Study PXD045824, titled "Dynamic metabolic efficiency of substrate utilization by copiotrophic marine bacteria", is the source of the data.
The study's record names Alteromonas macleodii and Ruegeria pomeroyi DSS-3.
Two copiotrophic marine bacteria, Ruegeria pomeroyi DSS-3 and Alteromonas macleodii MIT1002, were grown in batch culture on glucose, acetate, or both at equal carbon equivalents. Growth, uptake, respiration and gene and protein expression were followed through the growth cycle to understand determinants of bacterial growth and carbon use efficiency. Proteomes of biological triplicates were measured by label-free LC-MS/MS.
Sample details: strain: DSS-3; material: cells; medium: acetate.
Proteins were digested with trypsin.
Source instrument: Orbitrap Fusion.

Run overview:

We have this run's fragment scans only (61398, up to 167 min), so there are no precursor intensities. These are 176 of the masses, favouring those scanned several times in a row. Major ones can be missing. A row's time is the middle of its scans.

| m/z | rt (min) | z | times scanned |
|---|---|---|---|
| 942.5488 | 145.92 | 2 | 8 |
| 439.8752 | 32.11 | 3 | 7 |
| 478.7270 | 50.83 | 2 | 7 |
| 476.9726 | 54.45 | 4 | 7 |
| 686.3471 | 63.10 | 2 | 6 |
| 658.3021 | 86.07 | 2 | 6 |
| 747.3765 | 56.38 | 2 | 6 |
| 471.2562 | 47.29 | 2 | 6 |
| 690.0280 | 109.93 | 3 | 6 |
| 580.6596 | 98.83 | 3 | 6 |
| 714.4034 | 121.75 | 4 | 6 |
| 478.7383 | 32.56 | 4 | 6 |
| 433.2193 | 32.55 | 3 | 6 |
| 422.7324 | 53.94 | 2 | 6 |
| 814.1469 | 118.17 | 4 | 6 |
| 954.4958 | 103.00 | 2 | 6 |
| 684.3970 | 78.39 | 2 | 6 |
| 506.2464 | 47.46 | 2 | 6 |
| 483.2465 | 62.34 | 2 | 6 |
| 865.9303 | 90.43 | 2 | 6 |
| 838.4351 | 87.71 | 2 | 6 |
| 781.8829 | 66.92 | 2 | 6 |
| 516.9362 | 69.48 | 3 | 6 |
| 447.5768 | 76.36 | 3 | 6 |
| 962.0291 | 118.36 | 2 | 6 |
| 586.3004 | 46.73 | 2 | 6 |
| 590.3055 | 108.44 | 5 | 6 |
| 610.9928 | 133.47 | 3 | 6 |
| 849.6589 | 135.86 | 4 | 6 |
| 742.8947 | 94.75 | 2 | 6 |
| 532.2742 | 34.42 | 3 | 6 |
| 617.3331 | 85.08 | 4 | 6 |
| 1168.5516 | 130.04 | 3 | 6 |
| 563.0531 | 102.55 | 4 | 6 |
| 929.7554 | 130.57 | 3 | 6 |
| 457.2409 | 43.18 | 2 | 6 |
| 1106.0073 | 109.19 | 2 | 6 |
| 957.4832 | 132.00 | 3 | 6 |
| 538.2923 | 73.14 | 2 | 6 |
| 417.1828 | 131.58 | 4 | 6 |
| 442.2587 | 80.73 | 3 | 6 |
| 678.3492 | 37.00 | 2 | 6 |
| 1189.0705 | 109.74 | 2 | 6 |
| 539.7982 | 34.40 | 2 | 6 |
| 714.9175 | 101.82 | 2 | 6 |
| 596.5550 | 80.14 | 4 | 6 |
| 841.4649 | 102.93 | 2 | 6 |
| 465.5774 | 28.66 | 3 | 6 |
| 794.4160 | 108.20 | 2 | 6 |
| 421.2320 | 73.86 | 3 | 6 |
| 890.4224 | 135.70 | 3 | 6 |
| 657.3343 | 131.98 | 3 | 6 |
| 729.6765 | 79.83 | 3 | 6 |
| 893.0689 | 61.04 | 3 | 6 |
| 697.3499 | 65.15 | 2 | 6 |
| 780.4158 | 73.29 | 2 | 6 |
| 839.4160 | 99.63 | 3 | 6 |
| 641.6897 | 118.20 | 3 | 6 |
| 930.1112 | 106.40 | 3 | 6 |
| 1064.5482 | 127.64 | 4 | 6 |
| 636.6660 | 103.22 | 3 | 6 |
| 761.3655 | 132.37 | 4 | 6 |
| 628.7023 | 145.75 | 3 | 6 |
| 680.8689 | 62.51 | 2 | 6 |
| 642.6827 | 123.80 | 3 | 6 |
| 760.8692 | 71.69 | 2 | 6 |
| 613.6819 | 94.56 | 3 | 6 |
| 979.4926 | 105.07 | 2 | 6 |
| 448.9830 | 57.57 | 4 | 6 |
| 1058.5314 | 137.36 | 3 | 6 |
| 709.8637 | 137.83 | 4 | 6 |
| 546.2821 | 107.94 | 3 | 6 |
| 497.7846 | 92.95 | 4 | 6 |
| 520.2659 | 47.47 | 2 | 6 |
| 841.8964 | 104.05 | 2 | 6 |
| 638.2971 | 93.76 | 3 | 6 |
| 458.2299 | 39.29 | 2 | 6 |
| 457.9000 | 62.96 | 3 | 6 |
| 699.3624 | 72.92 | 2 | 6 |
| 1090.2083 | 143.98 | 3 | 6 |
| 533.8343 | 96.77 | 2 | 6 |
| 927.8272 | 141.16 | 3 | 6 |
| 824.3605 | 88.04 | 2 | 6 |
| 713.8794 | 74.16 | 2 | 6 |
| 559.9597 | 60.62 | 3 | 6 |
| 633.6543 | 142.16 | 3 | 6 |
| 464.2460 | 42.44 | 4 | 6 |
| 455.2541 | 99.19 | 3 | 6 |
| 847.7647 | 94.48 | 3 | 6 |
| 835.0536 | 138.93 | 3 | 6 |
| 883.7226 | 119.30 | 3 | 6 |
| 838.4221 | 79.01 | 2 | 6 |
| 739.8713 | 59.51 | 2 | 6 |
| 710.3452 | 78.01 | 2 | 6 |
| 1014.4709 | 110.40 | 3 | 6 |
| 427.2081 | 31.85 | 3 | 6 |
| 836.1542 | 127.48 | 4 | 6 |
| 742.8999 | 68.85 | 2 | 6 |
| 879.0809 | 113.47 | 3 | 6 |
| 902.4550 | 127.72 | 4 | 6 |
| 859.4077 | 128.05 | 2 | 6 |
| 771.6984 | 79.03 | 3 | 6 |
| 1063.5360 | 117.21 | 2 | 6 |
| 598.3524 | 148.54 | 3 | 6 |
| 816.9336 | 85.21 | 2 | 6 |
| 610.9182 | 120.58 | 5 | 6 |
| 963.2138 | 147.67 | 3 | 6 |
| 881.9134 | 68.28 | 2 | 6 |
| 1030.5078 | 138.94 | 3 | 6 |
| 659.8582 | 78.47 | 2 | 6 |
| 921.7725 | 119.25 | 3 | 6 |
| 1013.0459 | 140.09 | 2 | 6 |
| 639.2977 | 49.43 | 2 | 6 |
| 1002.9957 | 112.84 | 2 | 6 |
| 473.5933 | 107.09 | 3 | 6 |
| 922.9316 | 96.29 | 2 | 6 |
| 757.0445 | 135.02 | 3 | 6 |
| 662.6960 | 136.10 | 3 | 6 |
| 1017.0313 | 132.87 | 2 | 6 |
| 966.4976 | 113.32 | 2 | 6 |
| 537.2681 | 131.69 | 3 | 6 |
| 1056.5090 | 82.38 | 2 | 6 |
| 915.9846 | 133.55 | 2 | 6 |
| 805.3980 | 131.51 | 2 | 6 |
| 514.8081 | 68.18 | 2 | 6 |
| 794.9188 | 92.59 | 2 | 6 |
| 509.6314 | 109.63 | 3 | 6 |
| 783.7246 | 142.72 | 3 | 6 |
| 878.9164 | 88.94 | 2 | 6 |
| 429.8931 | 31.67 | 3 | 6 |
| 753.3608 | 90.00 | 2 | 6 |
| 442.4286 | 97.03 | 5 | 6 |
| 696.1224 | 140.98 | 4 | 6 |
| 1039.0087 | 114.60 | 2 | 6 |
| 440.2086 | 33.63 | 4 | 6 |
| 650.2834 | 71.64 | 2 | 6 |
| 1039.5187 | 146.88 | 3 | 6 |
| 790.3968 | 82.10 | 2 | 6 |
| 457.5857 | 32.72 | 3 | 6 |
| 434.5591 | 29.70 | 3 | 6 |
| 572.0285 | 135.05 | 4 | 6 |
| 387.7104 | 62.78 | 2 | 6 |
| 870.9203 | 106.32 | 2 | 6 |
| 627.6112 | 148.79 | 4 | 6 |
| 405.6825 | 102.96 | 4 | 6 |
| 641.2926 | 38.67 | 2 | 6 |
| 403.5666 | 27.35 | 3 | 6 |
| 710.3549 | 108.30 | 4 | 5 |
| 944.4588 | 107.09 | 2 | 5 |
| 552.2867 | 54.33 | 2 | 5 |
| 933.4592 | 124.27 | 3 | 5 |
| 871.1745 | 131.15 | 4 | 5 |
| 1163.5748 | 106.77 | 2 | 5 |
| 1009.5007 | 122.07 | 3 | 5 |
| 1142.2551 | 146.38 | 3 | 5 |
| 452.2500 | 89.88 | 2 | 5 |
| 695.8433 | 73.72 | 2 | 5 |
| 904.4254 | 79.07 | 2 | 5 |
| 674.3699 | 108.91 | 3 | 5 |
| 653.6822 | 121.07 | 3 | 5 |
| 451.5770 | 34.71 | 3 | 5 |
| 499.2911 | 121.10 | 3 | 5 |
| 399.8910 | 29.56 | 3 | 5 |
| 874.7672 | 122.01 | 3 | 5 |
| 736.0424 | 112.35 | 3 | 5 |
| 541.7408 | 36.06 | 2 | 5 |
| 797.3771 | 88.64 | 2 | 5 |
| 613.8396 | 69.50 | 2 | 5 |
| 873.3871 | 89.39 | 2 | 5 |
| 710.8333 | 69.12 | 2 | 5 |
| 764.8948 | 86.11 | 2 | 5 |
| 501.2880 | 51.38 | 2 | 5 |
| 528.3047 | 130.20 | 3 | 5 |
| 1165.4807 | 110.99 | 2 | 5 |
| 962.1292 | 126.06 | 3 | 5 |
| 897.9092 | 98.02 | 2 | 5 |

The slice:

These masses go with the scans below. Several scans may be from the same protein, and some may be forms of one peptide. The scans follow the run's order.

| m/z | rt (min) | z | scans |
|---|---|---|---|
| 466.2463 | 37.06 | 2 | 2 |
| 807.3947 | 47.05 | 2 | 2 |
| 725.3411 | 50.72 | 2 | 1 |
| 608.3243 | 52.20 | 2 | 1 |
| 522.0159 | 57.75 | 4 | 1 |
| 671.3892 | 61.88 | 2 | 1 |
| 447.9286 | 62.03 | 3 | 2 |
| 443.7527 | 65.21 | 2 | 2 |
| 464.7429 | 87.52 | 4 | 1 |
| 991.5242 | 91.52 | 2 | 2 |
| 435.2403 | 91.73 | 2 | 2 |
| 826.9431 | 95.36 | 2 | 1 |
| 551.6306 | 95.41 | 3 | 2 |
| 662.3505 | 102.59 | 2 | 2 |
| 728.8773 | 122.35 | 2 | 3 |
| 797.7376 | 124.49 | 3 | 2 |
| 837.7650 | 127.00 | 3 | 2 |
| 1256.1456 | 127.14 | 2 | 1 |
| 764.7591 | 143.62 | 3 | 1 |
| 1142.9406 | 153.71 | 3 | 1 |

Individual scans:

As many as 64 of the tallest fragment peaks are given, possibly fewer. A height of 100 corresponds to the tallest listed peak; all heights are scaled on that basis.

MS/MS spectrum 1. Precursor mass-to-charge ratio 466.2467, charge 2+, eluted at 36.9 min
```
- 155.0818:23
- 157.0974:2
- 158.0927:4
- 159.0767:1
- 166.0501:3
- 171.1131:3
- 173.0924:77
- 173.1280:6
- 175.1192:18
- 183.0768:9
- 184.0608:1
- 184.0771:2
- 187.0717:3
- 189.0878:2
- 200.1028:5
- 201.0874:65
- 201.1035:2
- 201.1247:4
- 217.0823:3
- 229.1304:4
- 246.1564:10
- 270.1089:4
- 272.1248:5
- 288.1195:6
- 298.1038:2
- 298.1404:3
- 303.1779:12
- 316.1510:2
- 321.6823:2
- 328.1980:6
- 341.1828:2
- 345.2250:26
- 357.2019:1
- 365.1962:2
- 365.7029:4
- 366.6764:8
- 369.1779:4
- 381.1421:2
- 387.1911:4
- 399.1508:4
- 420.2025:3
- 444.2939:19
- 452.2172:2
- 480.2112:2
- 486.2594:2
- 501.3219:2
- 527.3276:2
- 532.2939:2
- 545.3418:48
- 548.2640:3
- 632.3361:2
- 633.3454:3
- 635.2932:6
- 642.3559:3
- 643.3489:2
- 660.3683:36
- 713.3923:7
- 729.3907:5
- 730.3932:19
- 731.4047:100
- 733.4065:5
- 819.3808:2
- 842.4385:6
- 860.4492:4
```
Peak assignments:
175.1192: y1
246.1564: y2
345.2250: y3
444.2939: y4
545.3418: y5
660.3683: y6
731.4047: y7
860.4492: y8
201.0874: b2
272.1248: b3
158.0927: y1-NH3
229.1304: y2-NH3
328.1980: y3-NH3
527.3276: y5-H2O
642.3559: y6-H2O
321.6823: y6-H2O 2+
713.3923: y7-H2O
357.2019: y7-H2O 2+
842.4385: y8-H2O
183.0768: b2-H2O
173.0924: a2
159.0767: internal-AD-CO
171.1131: internal-VA
173.1280: internal-TV-CO
187.0717: internal-AD
189.0878: internal-DT-CO
201.1247: internal-TV
217.0823: internal-DT
270.1089: internal-ADT-H2O
288.1195: internal-ADT
298.1404: internal-DTV-H2O
316.1510: internal-DTV
387.1911: internal-ADTV
Rank 1: AEADTVVAR
Confidence in the match: 99%
Source protein: Parvulin-like PPIase (SPO0058, Q5LWL7)

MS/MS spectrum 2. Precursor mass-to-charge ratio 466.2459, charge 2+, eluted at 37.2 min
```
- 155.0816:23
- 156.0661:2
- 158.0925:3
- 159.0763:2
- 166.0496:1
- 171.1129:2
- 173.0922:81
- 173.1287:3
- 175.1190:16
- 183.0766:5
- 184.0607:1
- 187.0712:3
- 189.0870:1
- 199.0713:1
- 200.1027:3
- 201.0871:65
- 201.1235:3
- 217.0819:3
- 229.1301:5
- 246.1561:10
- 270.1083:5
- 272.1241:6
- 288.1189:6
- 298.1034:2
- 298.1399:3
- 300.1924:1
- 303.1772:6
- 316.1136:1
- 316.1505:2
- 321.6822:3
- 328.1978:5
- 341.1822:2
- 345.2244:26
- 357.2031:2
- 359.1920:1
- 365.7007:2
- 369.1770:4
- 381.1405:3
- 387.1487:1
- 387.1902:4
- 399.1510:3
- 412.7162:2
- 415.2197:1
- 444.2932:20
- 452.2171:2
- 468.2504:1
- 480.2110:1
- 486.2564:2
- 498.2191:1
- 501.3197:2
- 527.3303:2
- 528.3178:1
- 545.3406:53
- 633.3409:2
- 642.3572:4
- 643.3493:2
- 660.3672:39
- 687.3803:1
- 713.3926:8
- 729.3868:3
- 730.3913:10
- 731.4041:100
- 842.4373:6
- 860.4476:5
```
Same precursor as scan 1 and at about the same time. Shared peaks include scan 1's y1, y2, y3, y4, y5, y6, y7 and y8.
Peak assignments:
175.1190: y1
246.1561: y2
345.2244: y3
444.2932: y4
545.3406: y5
660.3672: y6
731.4041: y7
860.4476: y8
201.0871: b2
272.1241: b3
387.1487: b4
158.0925: y1-NH3
229.1301: y2-NH3
328.1978: y3-NH3
527.3303: y5-H2O
528.3178: y5-NH3
642.3572: y6-H2O
321.6822: y6-H2O 2+
713.3926: y7-H2O
357.2031: y7-H2O 2+
842.4373: y8-H2O
183.0766: b2-H2O
173.0922: a2
159.0763: internal-AD-CO
171.1129: internal-VA
173.1287: internal-TV-CO
187.0712: internal-AD
189.0870: internal-DT-CO
199.0713: internal-DT-H2O
201.1235: internal-TV
217.0819: internal-DT
270.1083: internal-ADT-H2O
288.1189: internal-ADT
298.1034: internal-EAD-H2O
298.1399: internal-DTV-H2O
300.1924: internal-TVV
316.1136: internal-EAD
316.1505: internal-DTV
387.1902: internal-ADTV
415.2197: internal-DTVV
Rank 1: AEADTVVAR
Confidence in the match: 99%
Source protein: Parvulin-like PPIase (SPO0058, Q5LWL7)

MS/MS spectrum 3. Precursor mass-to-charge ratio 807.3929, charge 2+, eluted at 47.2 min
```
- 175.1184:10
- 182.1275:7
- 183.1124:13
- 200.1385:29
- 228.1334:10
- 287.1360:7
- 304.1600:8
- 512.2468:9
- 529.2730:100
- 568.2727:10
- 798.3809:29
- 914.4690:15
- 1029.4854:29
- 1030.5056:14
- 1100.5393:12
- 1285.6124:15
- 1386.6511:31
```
Peak assignments:
175.1184: y1
304.1600: y2
529.2730: y5
914.4690: y9
1029.4854: y10
1100.5393: y11
1285.6124: y13
1386.6511: y14
228.1334: b2
287.1360: y2-NH3
512.2468: y5-NH3
568.2727: b6-NH3
200.1385: a2
798.3809: prec-H2O 2+
Rank 1: QVTGQADGTQVPGAER
Confidence in the match: 99%
Source protein: Thiolase C-terminal domain-containing protein (SPO1448, Q5LTG6)

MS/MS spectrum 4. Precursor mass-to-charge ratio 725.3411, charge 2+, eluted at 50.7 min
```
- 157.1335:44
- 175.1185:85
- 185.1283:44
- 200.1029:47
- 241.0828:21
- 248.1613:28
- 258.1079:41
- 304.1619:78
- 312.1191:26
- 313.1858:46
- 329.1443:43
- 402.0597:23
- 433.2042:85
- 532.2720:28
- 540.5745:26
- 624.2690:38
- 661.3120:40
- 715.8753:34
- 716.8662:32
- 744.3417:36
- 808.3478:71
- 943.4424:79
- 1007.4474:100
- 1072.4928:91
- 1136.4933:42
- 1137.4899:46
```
Peak assignments: no ion series assigned
Rank 1: no reliable match
Several fragments fit a peptide of similar m/z: LAQEAQM[Oxidation]EVEER (2+, m/z 724.84): y1 175.1185, b2 185.1283, y2 304.1619, b3 313.1858, y3 433.2042, y4 532.2720, y5 661.3120, y6 808.3478, y8 1007.4474, y9 1136.4933

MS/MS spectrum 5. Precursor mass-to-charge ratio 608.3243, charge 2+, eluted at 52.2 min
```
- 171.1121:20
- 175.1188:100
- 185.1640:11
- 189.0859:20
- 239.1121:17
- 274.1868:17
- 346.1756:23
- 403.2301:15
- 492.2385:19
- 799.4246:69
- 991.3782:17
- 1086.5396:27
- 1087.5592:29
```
Peak assignments:
175.1188: y1
274.1868: y2
403.2301: y3
799.4246: y7
1086.5396: y10
Rank 1: KSEAPALDEVR selected as M+1
Confidence in the match: 99%
Source protein: Parvulin-like PPIase (SPO0058, Q5LWL7)

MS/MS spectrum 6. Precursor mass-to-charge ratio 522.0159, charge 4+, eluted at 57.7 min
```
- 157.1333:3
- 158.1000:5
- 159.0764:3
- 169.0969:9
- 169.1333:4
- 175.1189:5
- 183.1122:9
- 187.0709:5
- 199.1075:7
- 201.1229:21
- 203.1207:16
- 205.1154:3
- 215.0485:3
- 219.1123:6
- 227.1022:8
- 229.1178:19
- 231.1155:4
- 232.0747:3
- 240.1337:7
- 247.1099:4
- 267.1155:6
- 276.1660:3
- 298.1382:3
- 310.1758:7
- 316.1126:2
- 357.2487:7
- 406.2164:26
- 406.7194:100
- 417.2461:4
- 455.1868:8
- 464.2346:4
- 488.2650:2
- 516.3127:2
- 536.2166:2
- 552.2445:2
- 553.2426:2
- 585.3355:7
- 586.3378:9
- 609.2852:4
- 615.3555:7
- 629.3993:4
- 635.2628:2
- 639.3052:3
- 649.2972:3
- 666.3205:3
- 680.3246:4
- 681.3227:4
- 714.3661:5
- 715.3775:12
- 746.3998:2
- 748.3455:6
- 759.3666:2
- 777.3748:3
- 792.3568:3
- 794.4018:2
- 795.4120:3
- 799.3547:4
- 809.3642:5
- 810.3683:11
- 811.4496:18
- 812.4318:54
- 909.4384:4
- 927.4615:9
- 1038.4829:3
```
Peak assignments:
175.1189: y1
276.1660: y2
639.3052: y5
201.1229: b2
183.1122: b2-H2O
Rank 1: VTQFELLREAVC[Carbamidomethyl]EYATR
Confidence in the match: 60%
Source protein: DNA polymerase V subunit UmuC (AVL55_05650, A0A126PXZ6, Alteromonas macleodii), if the peptide is right
Probably co-isolated: GEEVIVGVNK (2+, m/z 522.29): b2 187.0709, b3 316.1126, y4 417.2461, y5 516.3127, y6 629.3993

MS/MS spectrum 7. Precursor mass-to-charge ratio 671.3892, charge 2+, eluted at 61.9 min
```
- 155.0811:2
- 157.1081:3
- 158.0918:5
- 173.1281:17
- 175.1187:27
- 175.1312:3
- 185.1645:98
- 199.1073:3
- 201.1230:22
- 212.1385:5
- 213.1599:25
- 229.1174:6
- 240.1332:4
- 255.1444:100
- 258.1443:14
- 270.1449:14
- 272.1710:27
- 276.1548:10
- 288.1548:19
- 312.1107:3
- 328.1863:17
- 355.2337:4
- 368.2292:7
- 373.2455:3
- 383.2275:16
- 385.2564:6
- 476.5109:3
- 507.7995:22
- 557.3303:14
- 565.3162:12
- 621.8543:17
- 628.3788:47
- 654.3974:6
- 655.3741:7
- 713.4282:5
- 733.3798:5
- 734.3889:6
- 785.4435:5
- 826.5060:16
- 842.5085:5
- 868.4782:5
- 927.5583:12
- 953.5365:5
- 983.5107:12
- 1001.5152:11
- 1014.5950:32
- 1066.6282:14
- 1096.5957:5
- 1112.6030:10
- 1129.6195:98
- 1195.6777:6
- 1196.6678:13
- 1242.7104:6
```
Peak assignments:
276.1548: y2
557.3303: y5
713.4282: y6
826.5060: y7
927.5583: y8
1014.5950: y9
507.7995: y9 2+
1129.6195: y10
565.3162: y10 2+
1242.7104: y11
621.8543: y11 2+
213.1599: b2
328.1863: b3
785.4435: b7
953.5365: b9
1066.6282: b10
1195.6777: b11
258.1443: y2-H2O
1112.6030: y10-NH3
185.1645: a2
201.1230: internal-ID-CO
229.1174: internal-ID
Rank 1: VIDSTIRPALEK
Confidence in the match: 99%
Source protein: Periplasmic protein thiol:disulfide oxidoreductases, DsbE subfamily (SPO2314, Q5LR18)

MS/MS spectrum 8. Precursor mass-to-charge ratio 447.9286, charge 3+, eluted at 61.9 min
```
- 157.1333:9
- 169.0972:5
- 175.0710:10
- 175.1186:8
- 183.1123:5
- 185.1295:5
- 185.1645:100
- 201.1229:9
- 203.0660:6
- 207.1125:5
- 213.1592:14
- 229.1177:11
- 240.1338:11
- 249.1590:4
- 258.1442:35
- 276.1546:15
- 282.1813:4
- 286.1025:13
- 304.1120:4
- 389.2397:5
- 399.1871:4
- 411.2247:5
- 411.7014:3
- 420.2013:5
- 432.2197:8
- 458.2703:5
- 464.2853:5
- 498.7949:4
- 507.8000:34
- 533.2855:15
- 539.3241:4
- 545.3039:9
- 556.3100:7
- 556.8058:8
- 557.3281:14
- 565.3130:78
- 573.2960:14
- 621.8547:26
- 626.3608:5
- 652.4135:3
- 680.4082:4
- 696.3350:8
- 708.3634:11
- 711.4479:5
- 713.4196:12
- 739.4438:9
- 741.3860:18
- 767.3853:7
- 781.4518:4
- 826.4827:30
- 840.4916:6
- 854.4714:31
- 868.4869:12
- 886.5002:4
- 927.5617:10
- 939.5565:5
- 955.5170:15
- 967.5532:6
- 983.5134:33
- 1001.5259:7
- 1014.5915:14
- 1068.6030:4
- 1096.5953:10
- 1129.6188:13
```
The same neutral mass as scan 7, in a different charge state and at about the same time. Recurring here: scan 7's y2, y5, y8, y9, y9 2+, y10, y10 2+ and y11 2+.
Peak assignments:
276.1546: y2
389.2397: y3
557.3281: y5
927.5617: y8
464.2853: y8 2+
1014.5915: y9
507.8000: y9 2+
1129.6188: y10
565.3130: y10 2+
621.8547: y11 2+
213.1592: b2
258.1442: y2-H2O
498.7949: y9-H2O 2+
556.3100: y10-H2O 2+
185.1645: a2
157.1333: internal-AL-CO
169.0972: internal-PA
175.0710: internal-DS-CO
185.1295: internal-AL
201.1229: internal-ID-CO
203.0660: internal-DS
229.1177: internal-ID
282.1813: internal-PAL
286.1025: internal-DST-H2O
304.1120: internal-DST
411.2247: internal-PALE
458.2703: internal-STIR
Rank 1: VIDSTIRPALEK
Confidence in the match: 99%
Source protein: Periplasmic protein thiol:disulfide oxidoreductases, DsbE subfamily (SPO2314, Q5LR18)

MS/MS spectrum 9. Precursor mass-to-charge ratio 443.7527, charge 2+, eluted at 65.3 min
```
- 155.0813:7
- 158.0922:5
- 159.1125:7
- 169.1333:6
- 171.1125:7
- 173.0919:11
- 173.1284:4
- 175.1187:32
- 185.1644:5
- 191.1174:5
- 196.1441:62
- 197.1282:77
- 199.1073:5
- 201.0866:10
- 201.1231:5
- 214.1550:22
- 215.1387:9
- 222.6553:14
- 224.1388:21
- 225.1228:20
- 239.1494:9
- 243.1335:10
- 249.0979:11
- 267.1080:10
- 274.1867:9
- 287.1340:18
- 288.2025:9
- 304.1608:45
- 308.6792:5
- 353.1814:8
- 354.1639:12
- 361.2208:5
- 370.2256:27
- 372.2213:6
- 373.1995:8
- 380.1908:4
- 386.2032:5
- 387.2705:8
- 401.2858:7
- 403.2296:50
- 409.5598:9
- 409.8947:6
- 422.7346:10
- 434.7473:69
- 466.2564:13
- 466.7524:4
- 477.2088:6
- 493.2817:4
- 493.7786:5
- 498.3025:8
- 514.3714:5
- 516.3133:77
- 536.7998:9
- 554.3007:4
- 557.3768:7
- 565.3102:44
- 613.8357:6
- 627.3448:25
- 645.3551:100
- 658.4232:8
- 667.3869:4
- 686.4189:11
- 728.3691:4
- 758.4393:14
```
Peak assignments:
304.1608: y2
403.2296: y3
516.3133: y4
645.3551: y5
758.4393: y6
370.2256: b6 2+
287.1340: y2-NH3
386.2032: y3-NH3
498.3025: y4-H2O
627.3448: y5-H2O
224.1388: b2-H2O
225.1228: b2-NH3
353.1814: b3-H2O
354.1639: b3-NH3
361.2208: b6-H2O 2+
214.1550: a2
434.7473: prec-H2O 2+
215.1387: internal-LE-CO
243.1335: internal-LE
Rank 1: QLELVRE
Confidence in the match: 99%
Source protein: Parvulin-like PPIase (SPO0058, Q5LWL7)

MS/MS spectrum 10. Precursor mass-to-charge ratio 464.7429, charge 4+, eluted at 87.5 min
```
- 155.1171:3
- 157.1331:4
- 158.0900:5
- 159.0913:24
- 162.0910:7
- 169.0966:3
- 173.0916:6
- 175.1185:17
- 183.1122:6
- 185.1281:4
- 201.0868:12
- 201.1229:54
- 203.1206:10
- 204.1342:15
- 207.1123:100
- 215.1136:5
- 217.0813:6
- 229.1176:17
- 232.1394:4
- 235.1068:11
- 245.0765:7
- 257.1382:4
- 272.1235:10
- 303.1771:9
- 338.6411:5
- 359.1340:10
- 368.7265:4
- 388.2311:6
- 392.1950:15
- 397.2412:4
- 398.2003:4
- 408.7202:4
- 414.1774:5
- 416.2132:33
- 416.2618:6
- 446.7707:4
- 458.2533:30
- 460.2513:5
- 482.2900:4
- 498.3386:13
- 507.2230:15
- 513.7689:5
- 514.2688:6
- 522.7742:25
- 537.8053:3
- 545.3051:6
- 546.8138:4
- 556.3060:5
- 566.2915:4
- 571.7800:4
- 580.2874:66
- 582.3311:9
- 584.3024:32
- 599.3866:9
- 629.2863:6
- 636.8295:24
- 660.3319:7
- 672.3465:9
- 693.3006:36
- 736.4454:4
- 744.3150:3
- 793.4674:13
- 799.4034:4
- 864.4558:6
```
Peak assignments:
175.1185: y1
232.1394: y2
303.1771: y3
416.2618: y4
545.3051: y5
660.3319: y6
408.7202: y7 2+
458.2533: y8 2+
522.7742: y9 2+
580.2874: y10 2+
636.8295: y11 2+
672.3465: y12 2+
173.0916: b3 2+
416.2132: b4
257.1382: b5 2+
584.3024: b6
158.0900: y1-NH3
215.1136: y2-NH3
799.4034: y7-NH3
513.7689: y9-H2O 2+
571.7800: y10-NH3 2+
398.2003: b4-H2O
566.2915: b6-H2O
556.3060: a6
514.2688: y9-H2O 2+ iso1
Rank 1: KSEAPALDEVRDELAGR
Confidence in the match: 99%
Source protein: Parvulin-like PPIase (SPO0058, Q5LWL7)
Probably co-isolated: DLAEAVGHTPLIR (3+, m/z 464.59): b2 229.1176, y4 498.3386, y5 599.3866, y6 736.4454, y7 793.4674

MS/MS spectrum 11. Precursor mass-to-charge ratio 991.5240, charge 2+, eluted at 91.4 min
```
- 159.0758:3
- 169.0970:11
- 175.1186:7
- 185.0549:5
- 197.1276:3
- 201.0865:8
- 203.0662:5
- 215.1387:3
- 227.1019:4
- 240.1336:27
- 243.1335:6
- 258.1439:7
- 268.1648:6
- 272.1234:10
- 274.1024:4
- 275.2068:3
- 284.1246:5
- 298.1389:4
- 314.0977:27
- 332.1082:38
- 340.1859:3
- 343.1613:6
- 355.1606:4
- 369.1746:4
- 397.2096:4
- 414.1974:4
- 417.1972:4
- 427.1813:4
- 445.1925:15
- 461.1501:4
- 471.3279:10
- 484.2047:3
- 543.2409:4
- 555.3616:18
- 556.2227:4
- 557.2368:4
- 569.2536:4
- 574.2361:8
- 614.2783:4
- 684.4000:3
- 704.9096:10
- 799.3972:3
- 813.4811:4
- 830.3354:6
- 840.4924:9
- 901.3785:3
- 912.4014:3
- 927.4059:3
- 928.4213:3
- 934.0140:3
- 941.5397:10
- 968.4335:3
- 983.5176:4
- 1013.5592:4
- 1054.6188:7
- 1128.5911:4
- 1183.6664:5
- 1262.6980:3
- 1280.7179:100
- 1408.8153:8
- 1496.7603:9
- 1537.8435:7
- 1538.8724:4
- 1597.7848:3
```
Peak assignments:
175.1186: y1
555.3616: y5
684.4000: y6
840.4924: y8
941.5397: y9
1054.6188: y10
1183.6664: y11
1280.7179: y12
1408.8153: y13
704.9096: y13 2+
1537.8435: y14
934.0140: y17 2+
203.0662: b2
332.1082: b3
445.1925: b4
574.2361: b5
928.4213: b8
1262.6980: y12-H2O
185.0549: b2-H2O
314.0977: b3-H2O
427.1813: b4-H2O
556.2227: b5-H2O
417.1972: a4
159.0758: internal-TG
169.0970: internal-PA
197.1276: internal-LT-H2O
215.1387: internal-LT
227.1019: internal-PE
240.1336: internal-EK-H2O
243.1335: internal-EI
258.1439: internal-EK
268.1648: internal-PAV
298.1389: internal-EPA
340.1859: internal-PEL
397.2096: internal-VEPA
Rank 1: DSEIEKPELTGVEPAVLR
Confidence in the match: 99%
Source protein: Parvulin-like PPIase (SPO0058, Q5LWL7)

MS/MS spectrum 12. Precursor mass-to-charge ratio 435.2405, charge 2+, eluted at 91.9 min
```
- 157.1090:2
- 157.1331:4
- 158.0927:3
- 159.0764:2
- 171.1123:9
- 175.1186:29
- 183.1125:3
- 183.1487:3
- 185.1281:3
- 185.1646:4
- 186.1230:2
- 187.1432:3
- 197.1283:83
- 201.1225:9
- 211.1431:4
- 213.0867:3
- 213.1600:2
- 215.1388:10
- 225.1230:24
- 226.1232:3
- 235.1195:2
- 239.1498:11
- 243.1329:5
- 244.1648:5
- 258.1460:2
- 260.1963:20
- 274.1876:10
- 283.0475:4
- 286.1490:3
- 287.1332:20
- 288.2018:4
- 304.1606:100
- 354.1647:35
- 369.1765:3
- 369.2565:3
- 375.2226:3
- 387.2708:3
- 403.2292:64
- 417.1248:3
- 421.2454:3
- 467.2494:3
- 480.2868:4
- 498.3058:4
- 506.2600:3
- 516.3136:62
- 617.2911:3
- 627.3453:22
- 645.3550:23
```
Relative to scan 9, this peptide measures about 17.02 Da lighter. The peaks in common include scan 9's y2, y3, y4 and y5.
Peak assignments:
304.1606: y2
403.2292: y3
516.3136: y4
645.3550: y5
225.1230: b2
354.1647: b3
467.2494: b4
286.1490: y2-H2O
287.1332: y2-NH3
498.3058: y4-H2O
627.3453: y5-H2O
197.1283: a2
185.1646: internal-LV-CO
213.1600: internal-LV
215.1388: internal-LE-CO
243.1329: internal-LE
Rank 1: [Gln->pyro-Glu]-QLELVRE
Confidence in the match: 98%
Source protein: Parvulin-like PPIase (SPO0058, Q5LWL7)

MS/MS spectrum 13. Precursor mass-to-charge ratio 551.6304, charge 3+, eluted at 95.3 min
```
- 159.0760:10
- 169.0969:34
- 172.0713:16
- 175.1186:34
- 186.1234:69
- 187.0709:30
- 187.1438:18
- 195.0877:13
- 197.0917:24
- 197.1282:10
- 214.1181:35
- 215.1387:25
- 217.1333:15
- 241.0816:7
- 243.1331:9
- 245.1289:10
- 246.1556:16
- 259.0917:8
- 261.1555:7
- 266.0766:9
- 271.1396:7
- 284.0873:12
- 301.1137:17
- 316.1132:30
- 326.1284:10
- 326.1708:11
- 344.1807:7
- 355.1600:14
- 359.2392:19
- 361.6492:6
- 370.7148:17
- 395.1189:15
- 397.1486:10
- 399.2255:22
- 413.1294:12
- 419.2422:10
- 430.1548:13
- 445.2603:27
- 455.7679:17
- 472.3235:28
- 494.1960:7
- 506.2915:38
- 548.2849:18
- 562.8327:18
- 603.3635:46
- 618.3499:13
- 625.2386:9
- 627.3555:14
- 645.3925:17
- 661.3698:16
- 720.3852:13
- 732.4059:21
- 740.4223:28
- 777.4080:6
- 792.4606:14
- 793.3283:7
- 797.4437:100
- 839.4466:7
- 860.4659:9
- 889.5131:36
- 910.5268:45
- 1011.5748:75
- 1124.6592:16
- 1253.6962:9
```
Peak assignments:
175.1186: y1
246.1556: y2
359.2392: y3
472.3235: y4
603.3635: y5
740.4223: y6
370.7148: y6 2+
797.4437: y7
399.2255: y7 2+
910.5268: y8
455.7679: y8 2+
1011.5748: y9
506.2915: y9 2+
1124.6592: y10
562.8327: y10 2+
1253.6962: y11
627.3555: y11 2+
720.3852: y13 2+
777.4080: y14 2+
214.1181: b2
271.1396: b3
618.3499: y11-H2O 2+
197.0917: b2-NH3
186.1234: a2
159.0760: internal-GE-CO
172.0713: internal-NG
187.0709: internal-GE
187.1438: internal-IT-CO
195.0877: internal-GH
197.1282: internal-IT-H2O
215.1387: internal-IT
241.0816: internal-EE-H2O
243.1331: internal-EI
259.0917: internal-EE
301.1137: internal-NGE
316.1132: internal-GEE
326.1284: internal-GHM
326.1708: internal-EIT-H2O
344.1807: internal-EIT
430.1548: internal-NGEE
Rank 1: VNGEEITLGHMIIAR
Confidence in the match: 99%
Source protein: Parvulin-like PPIase (SPO0058, Q5LWL7)

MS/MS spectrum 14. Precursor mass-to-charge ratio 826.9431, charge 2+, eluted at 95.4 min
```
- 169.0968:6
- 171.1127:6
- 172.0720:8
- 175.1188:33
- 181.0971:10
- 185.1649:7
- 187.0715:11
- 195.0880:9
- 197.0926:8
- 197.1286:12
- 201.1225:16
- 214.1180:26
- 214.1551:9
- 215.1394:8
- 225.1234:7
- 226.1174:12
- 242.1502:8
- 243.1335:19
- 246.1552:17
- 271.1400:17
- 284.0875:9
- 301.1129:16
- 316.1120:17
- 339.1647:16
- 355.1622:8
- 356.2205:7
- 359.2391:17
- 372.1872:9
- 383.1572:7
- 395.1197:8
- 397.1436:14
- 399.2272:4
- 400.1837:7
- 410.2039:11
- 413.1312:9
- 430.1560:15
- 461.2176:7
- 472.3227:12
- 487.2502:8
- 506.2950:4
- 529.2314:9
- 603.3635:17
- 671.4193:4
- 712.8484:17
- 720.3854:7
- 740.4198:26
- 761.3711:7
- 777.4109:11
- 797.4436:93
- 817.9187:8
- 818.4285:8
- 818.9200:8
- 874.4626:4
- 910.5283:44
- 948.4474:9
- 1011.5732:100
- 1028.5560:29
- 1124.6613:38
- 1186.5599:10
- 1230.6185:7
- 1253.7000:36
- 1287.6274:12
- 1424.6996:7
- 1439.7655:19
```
Same neutral mass as scan 13, at another charge and at about the same time. Recurring here: that scan's y7 2+, y8, y9, y9 2+, y10, y11, y13 2+ and y14 2+.
Peak assignments:
175.1188: y1
246.1552: y2
359.2391: y3
472.3227: y4
603.3635: y5
740.4198: y6
797.4436: y7
399.2272: y7 2+
910.5283: y8
1011.5732: y9
506.2950: y9 2+
1124.6613: y10
1253.7000: y11
1439.7655: y13
720.3854: y13 2+
777.4109: y14 2+
214.1180: b2
271.1400: b3
400.1837: b4
197.0926: b2-NH3
383.1572: b4-NH3
372.1872: a4
818.4285: prec-NH3 2+
171.1127: internal-LG
172.0720: internal-NG
187.0715: internal-GE
195.0880: internal-GH
197.1286: internal-IT-H2O
215.1394: internal-IT
225.1234: internal-EI-H2O
243.1335: internal-EI
301.1129: internal-NGE
316.1120: internal-GEE
430.1560: internal-NGEE
Rank 1: VNGEEITLGHMIIAR
Confidence in the match: 99%
Source protein: Parvulin-like PPIase (SPO0058, Q5LWL7)

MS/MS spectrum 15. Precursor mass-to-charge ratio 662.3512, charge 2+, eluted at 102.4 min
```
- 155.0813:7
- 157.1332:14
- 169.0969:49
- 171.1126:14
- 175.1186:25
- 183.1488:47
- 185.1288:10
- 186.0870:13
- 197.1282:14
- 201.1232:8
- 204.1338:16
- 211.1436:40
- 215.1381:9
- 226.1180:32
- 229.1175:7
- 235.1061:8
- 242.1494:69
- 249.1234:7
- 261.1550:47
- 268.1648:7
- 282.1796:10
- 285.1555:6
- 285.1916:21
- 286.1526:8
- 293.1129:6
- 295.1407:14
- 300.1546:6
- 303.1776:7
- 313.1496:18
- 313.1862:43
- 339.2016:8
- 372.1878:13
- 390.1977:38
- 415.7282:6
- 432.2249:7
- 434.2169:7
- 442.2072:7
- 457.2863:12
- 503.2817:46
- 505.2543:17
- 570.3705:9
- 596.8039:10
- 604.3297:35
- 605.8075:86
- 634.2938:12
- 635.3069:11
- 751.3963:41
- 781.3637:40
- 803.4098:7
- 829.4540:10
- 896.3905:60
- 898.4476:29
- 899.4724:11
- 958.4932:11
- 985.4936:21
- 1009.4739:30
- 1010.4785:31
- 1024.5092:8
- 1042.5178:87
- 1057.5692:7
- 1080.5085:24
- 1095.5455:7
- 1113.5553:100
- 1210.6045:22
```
Peak assignments:
204.1338: y2
261.1550: y3
390.1977: y4
503.2817: y5
604.3297: y6
751.3963: y7
985.4936: y9
1042.5178: y10
1113.5553: y11
1210.6045: y12
605.8075: y12 2+
211.1436: b2
282.1796: b3
339.2016: b4
372.1878: y4-H2O
1024.5092: y10-H2O
1095.5455: y11-H2O
596.8039: y12-H2O 2+
803.4098: b8-H2O
183.1488: a2
169.0969: internal-PA
197.1282: internal-TL-H2O
215.1381: internal-TL
226.1180: internal-PAG
235.1061: internal-SF
249.1234: internal-FT
295.1407: internal-FF
300.1546: internal-LEG
313.1496: internal-PAGS
Rank 1: LPAGSFFTLEGGK
Confidence in the match: 99%
Source protein: SnoaL-like domain-containing protein (SPOA0074, Q5LLF3)
Probably co-isolated: AGLAIDFEAMQR (2+, m/z 661.33): y1 175.1186, b3 242.1494, y2 303.1776, b4 313.1862, y3 434.2169, y4 505.2543, y5 634.2938, y6 781.3637, y7 896.3905, y8 1009.4739, y9 1080.5085

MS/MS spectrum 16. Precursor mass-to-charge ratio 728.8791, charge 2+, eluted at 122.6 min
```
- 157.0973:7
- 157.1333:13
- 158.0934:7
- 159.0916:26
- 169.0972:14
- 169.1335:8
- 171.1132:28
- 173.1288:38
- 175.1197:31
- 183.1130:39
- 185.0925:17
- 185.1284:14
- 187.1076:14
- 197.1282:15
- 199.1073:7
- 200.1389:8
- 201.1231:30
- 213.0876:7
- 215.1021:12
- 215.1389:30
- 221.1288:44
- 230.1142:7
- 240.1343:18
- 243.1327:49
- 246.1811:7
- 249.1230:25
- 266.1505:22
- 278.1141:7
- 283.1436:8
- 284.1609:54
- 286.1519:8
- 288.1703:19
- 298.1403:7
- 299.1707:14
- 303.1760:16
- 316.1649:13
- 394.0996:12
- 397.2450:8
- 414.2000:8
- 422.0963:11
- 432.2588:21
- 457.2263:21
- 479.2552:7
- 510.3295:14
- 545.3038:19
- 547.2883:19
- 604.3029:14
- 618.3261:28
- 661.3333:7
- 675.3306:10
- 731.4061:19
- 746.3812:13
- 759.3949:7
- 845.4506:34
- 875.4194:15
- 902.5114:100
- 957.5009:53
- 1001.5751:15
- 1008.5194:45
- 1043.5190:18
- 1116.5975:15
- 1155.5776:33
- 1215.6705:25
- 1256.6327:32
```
Peak assignments:
246.1811: y2
432.2588: y3
547.2883: y4
618.3261: y5
731.4061: y6
845.4506: y7
1008.5194: y8
1155.5776: y9
1256.6327: y10
201.1231: b2
183.1130: b2-H2O
284.1609: b3-H2O
173.1288: a2
299.1707: internal-NLA
414.2000: internal-NLAD
159.0916: imm(W)
Rank 1: VTTFYNLADWVK
Confidence in the match: 99%
Source protein: SnoaL-like domain-containing protein (SPOA0074, Q5LLF3)
Probably co-isolated: SPVLLPFTQAAVPTVDLEQR (3+, m/z 727.74): y1 175.1197, b2 185.0925, y2 303.1760, b4 397.2450, b5 510.3295, y4 545.3038, y6 759.3949, y8 957.5009

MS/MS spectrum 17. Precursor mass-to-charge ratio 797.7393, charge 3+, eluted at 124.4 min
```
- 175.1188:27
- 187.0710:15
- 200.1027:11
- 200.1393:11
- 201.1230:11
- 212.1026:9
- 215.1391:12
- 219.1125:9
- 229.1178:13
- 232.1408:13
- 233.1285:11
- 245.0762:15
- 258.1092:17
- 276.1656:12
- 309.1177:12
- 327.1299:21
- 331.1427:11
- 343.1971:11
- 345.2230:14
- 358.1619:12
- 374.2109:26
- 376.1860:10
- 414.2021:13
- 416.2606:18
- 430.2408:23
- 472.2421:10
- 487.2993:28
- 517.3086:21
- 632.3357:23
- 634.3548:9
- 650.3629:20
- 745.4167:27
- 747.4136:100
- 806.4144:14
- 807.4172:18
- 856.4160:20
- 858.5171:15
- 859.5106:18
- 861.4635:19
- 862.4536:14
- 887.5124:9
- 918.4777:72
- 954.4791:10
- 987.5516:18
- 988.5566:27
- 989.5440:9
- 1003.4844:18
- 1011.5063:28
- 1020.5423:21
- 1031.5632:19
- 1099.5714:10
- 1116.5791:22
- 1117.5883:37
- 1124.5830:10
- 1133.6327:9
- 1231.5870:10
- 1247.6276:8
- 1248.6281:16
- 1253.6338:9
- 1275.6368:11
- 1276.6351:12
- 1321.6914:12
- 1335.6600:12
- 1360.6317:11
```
Peak assignments:
175.1188: y1
232.1408: y2
345.2230: y3
416.2606: y4
487.2993: y5
650.3629: y6
747.4136: y7
374.2109: y7 2+
861.4635: y8
918.4777: y9
1031.5632: y10
1275.6368: y12
343.1971: b3
472.2421: b4
856.4160: b8
1003.4844: b9
1116.5791: b10
1231.5870: b11
1360.6317: b12
200.1027: internal-AQ
201.1230: internal-VE-CO
212.1026: internal-NP
219.1125: internal-AF
229.1178: internal-VE
245.0762: internal-DE
358.1619: internal-LDE
376.1860: internal-FLD
1276.6351: y12 iso1
Rank 1: DKVENAQAFLDELGNPYAALGR
Confidence in the match: 99%
Source protein: Periplasmic protein thiol:disulfide oxidoreductases, DsbE subfamily (SPO2314, Q5LR18)
Probably co-isolated: EGASMEEIIDQITR (2+, m/z 796.38): b2 187.0710, b3 258.1092, y2 276.1656, y4 517.3086, y5 632.3357, y6 745.4167, y8 987.5516, y10 1247.6276

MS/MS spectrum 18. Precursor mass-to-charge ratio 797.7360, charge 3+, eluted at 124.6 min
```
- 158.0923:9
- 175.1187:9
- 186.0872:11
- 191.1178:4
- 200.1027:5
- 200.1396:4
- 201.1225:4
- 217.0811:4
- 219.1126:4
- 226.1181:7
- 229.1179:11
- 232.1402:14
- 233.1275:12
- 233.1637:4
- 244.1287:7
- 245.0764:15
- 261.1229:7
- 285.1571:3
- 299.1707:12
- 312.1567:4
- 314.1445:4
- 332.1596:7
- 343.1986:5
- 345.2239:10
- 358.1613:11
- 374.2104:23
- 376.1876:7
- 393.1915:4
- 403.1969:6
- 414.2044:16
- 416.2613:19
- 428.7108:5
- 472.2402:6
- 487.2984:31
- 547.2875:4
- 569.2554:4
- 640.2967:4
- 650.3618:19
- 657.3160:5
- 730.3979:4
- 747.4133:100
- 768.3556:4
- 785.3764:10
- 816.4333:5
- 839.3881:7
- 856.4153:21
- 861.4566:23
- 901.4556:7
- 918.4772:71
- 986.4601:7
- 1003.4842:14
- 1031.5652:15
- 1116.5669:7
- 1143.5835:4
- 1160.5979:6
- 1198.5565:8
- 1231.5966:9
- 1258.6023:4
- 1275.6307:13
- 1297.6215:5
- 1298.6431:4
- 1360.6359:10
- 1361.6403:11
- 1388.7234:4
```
The same precursor as scan 17 and at about the same time. Shared peaks include scan 17's y5, y6, y7, y7 2+, y8, y9, y10 and y12.
Peak assignments:
175.1187: y1
232.1402: y2
345.2239: y3
416.2613: y4
487.2984: y5
650.3618: y6
747.4133: y7
374.2104: y7 2+
861.4566: y8
918.4772: y9
1031.5652: y10
1160.5979: y11
1275.6307: y12
1388.7234: y13
244.1287: b2
343.1986: b3
472.2402: b4
657.3160: b6
785.3764: b7
393.1915: b7 2+
856.4153: b8
428.7108: b8 2+
1003.4842: b9
1116.5669: b10
1231.5966: b11
1360.6359: b12
158.0923: y1-NH3
901.4556: y9-NH3
1143.5835: y11-NH3
1258.6023: y12-NH3
226.1181: b2-H2O
569.2554: b5-NH3
640.2967: b6-NH3
768.3556: b7-NH3
839.3881: b8-NH3
986.4601: b9-NH3
186.0872: internal-NA
191.1178: internal-AF-CO
200.1027: internal-AQ
201.1225: internal-VE-CO
217.0811: internal-DE-CO
219.1126: internal-AF
229.1179: internal-VE
233.1275: internal-PY-CO
245.0764: internal-DE
261.1229: internal-PY
285.1571: internal-LGN
314.1445: internal-NAQ
332.1596: internal-PYA
358.1613: internal-LDE
376.1876: internal-FLD
403.1969: internal-PYAA
1361.6403: b12 iso1
Rank 1: DKVENAQAFLDELGNPYAALGR
Confidence in the match: 99%
Source protein: Periplasmic protein thiol:disulfide oxidoreductases, DsbE subfamily (SPO2314, Q5LR18)

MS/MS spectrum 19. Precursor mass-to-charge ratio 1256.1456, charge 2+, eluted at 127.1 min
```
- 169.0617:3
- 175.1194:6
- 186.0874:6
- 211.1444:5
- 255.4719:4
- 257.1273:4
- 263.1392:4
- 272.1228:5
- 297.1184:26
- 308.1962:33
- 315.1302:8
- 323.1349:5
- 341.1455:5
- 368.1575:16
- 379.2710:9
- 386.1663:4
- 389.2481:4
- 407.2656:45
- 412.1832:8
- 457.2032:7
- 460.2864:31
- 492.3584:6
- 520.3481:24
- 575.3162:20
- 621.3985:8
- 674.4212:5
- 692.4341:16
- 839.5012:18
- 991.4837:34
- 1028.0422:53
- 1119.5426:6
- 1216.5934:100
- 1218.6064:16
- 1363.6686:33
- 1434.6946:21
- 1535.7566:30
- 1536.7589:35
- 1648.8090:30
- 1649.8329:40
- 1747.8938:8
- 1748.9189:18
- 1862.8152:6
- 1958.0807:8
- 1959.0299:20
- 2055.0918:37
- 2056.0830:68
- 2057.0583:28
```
Peak assignments:
175.1194: y1
389.2481: y3
460.2864: y4
575.3162: y5
991.4837: y9
1119.5426: y11
1216.5934: y12
1363.6686: y13
1434.6946: y14
1535.7566: y15
1648.8090: y16
1747.8938: y17
2055.0918: y20
1028.0422: y20 2+
315.1302: b3
386.1663: b4
457.2032: b5
169.0617: b2-H2O
297.1184: b3-H2O
368.1575: b4-H2O
186.0874: internal-GQ
211.1444: internal-PL
308.1962: internal-PPL
407.2656: internal-PPLV
520.3481: internal-PPLVL
621.3985: internal-PPLVLT
1536.7589: y15 iso1
2056.0830: y20 iso1
Rank 1: EGQAAPPLVLTAFPGAPGFDDATLR
Confidence in the match: 99%
Source protein: Periplasmic protein thiol:disulfide oxidoreductases, DsbE subfamily (SPO2314, Q5LR18)

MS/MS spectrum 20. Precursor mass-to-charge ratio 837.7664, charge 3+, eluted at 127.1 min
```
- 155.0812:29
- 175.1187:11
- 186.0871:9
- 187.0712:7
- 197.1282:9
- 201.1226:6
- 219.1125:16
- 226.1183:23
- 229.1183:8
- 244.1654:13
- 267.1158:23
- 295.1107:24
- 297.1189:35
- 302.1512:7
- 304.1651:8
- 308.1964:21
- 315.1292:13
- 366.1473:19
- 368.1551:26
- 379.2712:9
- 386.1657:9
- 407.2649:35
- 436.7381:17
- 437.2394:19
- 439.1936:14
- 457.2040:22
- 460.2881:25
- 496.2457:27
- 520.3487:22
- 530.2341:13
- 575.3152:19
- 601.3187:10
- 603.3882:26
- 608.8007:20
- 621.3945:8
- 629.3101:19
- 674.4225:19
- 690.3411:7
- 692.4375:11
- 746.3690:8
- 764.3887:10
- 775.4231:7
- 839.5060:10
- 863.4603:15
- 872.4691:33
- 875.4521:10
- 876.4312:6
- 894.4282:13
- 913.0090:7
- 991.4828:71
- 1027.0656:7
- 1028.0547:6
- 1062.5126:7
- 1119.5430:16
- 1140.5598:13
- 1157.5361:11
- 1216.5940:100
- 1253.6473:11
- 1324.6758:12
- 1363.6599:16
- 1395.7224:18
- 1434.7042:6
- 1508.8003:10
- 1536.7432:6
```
Same neutral mass as scan 19, in a different charge state and at about the same time. Recurring here: scan 19's y4, y5, y9, y11, y12, y13, y14 and y20 2+.
Peak assignments:
175.1187: y1
460.2881: y4
575.3152: y5
690.3411: y6
894.4282: y8
991.4828: y9
496.2457: y9 2+
1062.5126: y10
1119.5430: y11
1216.5940: y12
608.8007: y12 2+
1363.6599: y13
1434.7042: y14
1028.0547: y20 2+
187.0712: b2
315.1292: b3
386.1657: b4
457.2040: b5
764.3887: b8
863.4603: b9
297.1189: b3-H2O
368.1551: b4-H2O
439.1936: b5-H2O
155.0812: internal-PG
186.0871: internal-GQ
219.1125: internal-AF
226.1183: internal-PGA
302.1512: internal-FPG
308.1964: internal-PPL
407.2649: internal-PPLV
520.3487: internal-PPLVL
621.3945: internal-PPLVLT
Rank 1: EGQAAPPLVLTAFPGAPGFDDATLR
Confidence in the match: 99%
Source protein: Periplasmic protein thiol:disulfide oxidoreductases, DsbE subfamily (SPO2314, Q5LR18)

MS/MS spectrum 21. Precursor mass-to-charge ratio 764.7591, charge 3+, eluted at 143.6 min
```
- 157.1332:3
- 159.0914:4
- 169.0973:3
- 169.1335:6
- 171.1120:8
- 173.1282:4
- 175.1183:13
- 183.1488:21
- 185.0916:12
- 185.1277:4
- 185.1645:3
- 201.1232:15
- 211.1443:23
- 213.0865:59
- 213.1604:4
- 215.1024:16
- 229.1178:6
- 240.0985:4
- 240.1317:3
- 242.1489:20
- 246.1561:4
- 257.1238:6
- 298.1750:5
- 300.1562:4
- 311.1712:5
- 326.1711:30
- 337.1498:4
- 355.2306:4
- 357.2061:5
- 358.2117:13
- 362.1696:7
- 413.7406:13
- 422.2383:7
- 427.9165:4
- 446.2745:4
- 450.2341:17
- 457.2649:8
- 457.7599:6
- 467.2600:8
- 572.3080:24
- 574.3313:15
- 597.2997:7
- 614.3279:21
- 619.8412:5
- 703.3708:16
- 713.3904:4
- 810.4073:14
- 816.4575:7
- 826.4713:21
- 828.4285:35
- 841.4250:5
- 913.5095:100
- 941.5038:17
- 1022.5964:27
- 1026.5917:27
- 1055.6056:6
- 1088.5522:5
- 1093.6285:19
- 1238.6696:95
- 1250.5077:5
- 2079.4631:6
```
Peak assignments:
175.1183: y1
246.1561: y2
446.2745: y4
574.3313: y5
703.3708: y6
816.4575: y7
913.5095: y8
457.2649: y8 2+
1026.5917: y9
1238.6696: y11
619.8412: y11 2+
257.1238: b3
467.2600: b5
614.3279: b6
713.3904: b7
828.4285: b8
941.5038: b9
240.0985: b3-NH3
337.1498: b4-NH3
450.2341: b5-NH3
597.2997: b6-NH3
810.4073: b8-H2O
169.0973: internal-AP
173.1282: internal-VT-CO
183.1488: internal-PL-CO
185.0916: internal-PD-CO
201.1232: internal-VT
211.1443: internal-PL
213.0865: internal-PD
215.1024: internal-VD
229.1178: internal-DL
326.1711: internal-LPD
358.2117: internal-PLF
362.1696: internal-FVD
572.3080: internal-PLFVD
Rank 1: QGAPLFVDLLPDLPLEQVTAR
Confidence in the match: 99%
Source protein: NAD(FAD)-utilizing dehydrogenase (SPO3436, Q5LMX6)

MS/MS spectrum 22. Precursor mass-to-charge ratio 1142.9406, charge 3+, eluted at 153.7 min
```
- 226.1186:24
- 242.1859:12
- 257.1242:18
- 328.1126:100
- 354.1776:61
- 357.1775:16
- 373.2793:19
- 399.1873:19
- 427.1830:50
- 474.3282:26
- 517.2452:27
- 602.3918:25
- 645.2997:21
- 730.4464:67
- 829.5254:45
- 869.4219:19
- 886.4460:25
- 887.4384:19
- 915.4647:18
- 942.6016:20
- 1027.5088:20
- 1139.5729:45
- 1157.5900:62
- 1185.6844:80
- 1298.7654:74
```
Peak assignments:
373.2793: y3
474.3282: y4
602.3918: y5
730.4464: y6
829.5254: y7
942.6016: y8
1185.6844: y10
1298.7654: y11
1157.5900: b10
242.1859: y2-H2O
1139.5729: b10-H2O
226.1186: internal-PQ
257.1242: internal-QQ
328.1126: internal-PDD
354.1776: internal-PQQ
357.1775: internal-LDQ
427.1830: internal-PDDV
645.2997: internal-PQQYQ
Rank 1: ASLPQQYQQLPDDVLFDGILDQLVQQTLLK
Confidence in the match: 90%
Source protein: Parvulin-like PPIase (SPO0058, Q5LWL7)

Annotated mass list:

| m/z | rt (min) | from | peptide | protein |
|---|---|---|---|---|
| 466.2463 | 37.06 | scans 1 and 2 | AEADTVVAR | Parvulin-like PPIase (Q5LWL7) |
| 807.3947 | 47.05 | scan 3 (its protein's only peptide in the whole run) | QVTGQADGTQVPGAER | Thiolase C-terminal domain-containing protein (Q5LTG6) (rests on one peptide) |
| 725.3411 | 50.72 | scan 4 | unlabelled | - |
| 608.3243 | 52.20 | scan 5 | KSEAPALDEVR selected as M+1 | Parvulin-like PPIase (Q5LWL7) |
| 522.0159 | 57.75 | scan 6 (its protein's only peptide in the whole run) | VTQFELLREAVC[Carbamidomethyl]EYATR (uncertain) | DNA polymerase V subunit UmuC (A0A126PXZ6), if the peptide is right (rests on one peptide) |
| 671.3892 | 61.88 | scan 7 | VIDSTIRPALEK | Periplasmic protein thiol:disulfide oxidoreductases, DsbE subfamily (Q5LR18) |
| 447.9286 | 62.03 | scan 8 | VIDSTIRPALEK | Periplasmic protein thiol:disulfide oxidoreductases, DsbE subfamily (Q5LR18) |
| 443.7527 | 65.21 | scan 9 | QLELVRE | Parvulin-like PPIase (Q5LWL7) |
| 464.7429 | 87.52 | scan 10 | KSEAPALDEVRDELAGR | Parvulin-like PPIase (Q5LWL7) |
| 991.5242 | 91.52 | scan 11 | DSEIEKPELTGVEPAVLR | Parvulin-like PPIase (Q5LWL7) |
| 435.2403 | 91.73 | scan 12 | [Gln->pyro-Glu]-QLELVRE | Parvulin-like PPIase (Q5LWL7) |
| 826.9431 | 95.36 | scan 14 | VNGEEITLGHMIIAR | Parvulin-like PPIase (Q5LWL7) |
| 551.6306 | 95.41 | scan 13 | VNGEEITLGHMIIAR | Parvulin-like PPIase (Q5LWL7) |
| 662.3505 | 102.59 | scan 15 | LPAGSFFTLEGGK | SnoaL-like domain-containing protein (Q5LLF3) |
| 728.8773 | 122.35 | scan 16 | VTTFYNLADWVK | SnoaL-like domain-containing protein (Q5LLF3) |
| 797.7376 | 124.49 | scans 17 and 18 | DKVENAQAFLDELGNPYAALGR | Periplasmic protein thiol:disulfide oxidoreductases, DsbE subfamily (Q5LR18) |
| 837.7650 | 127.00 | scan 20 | EGQAAPPLVLTAFPGAPGFDDATLR | Periplasmic protein thiol:disulfide oxidoreductases, DsbE subfamily (Q5LR18) |
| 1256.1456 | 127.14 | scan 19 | EGQAAPPLVLTAFPGAPGFDDATLR | Periplasmic protein thiol:disulfide oxidoreductases, DsbE subfamily (Q5LR18) |
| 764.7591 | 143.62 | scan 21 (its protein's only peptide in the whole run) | QGAPLFVDLLPDLPLEQVTAR | NAD(FAD)-utilizing dehydrogenase (Q5LMX6) (rests on one peptide) |
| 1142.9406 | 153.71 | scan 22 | ASLPQQYQQLPDDVLFDGILDQLVQQTLLK | Parvulin-like PPIase (Q5LWL7) |

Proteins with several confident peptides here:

- Scans 1, 2, 5, 9, 10, 11, 12, 13, 14 and 22: 7 peptides of Parvulin-like PPIase (SPO0058, Q5LWL7). These scans cover residues 20-73, 220-236 and 252-276 of its 276 residues.
- Scans 7, 8, 17, 18, 19 and 20: 3 peptides of Periplasmic protein thiol:disulfide oxidoreductases, DsbE subfamily (SPO2314, Q5LR18). These scans cover residues 39-63, 104-125 and 164-175 of its 179 residues.
- Scans 15 and 16: 2 peptides of SnoaL-like domain-containing protein (SPOA0074, Q5LLF3). These scans cover residues 100-112 and 116-127 of its 132 residues.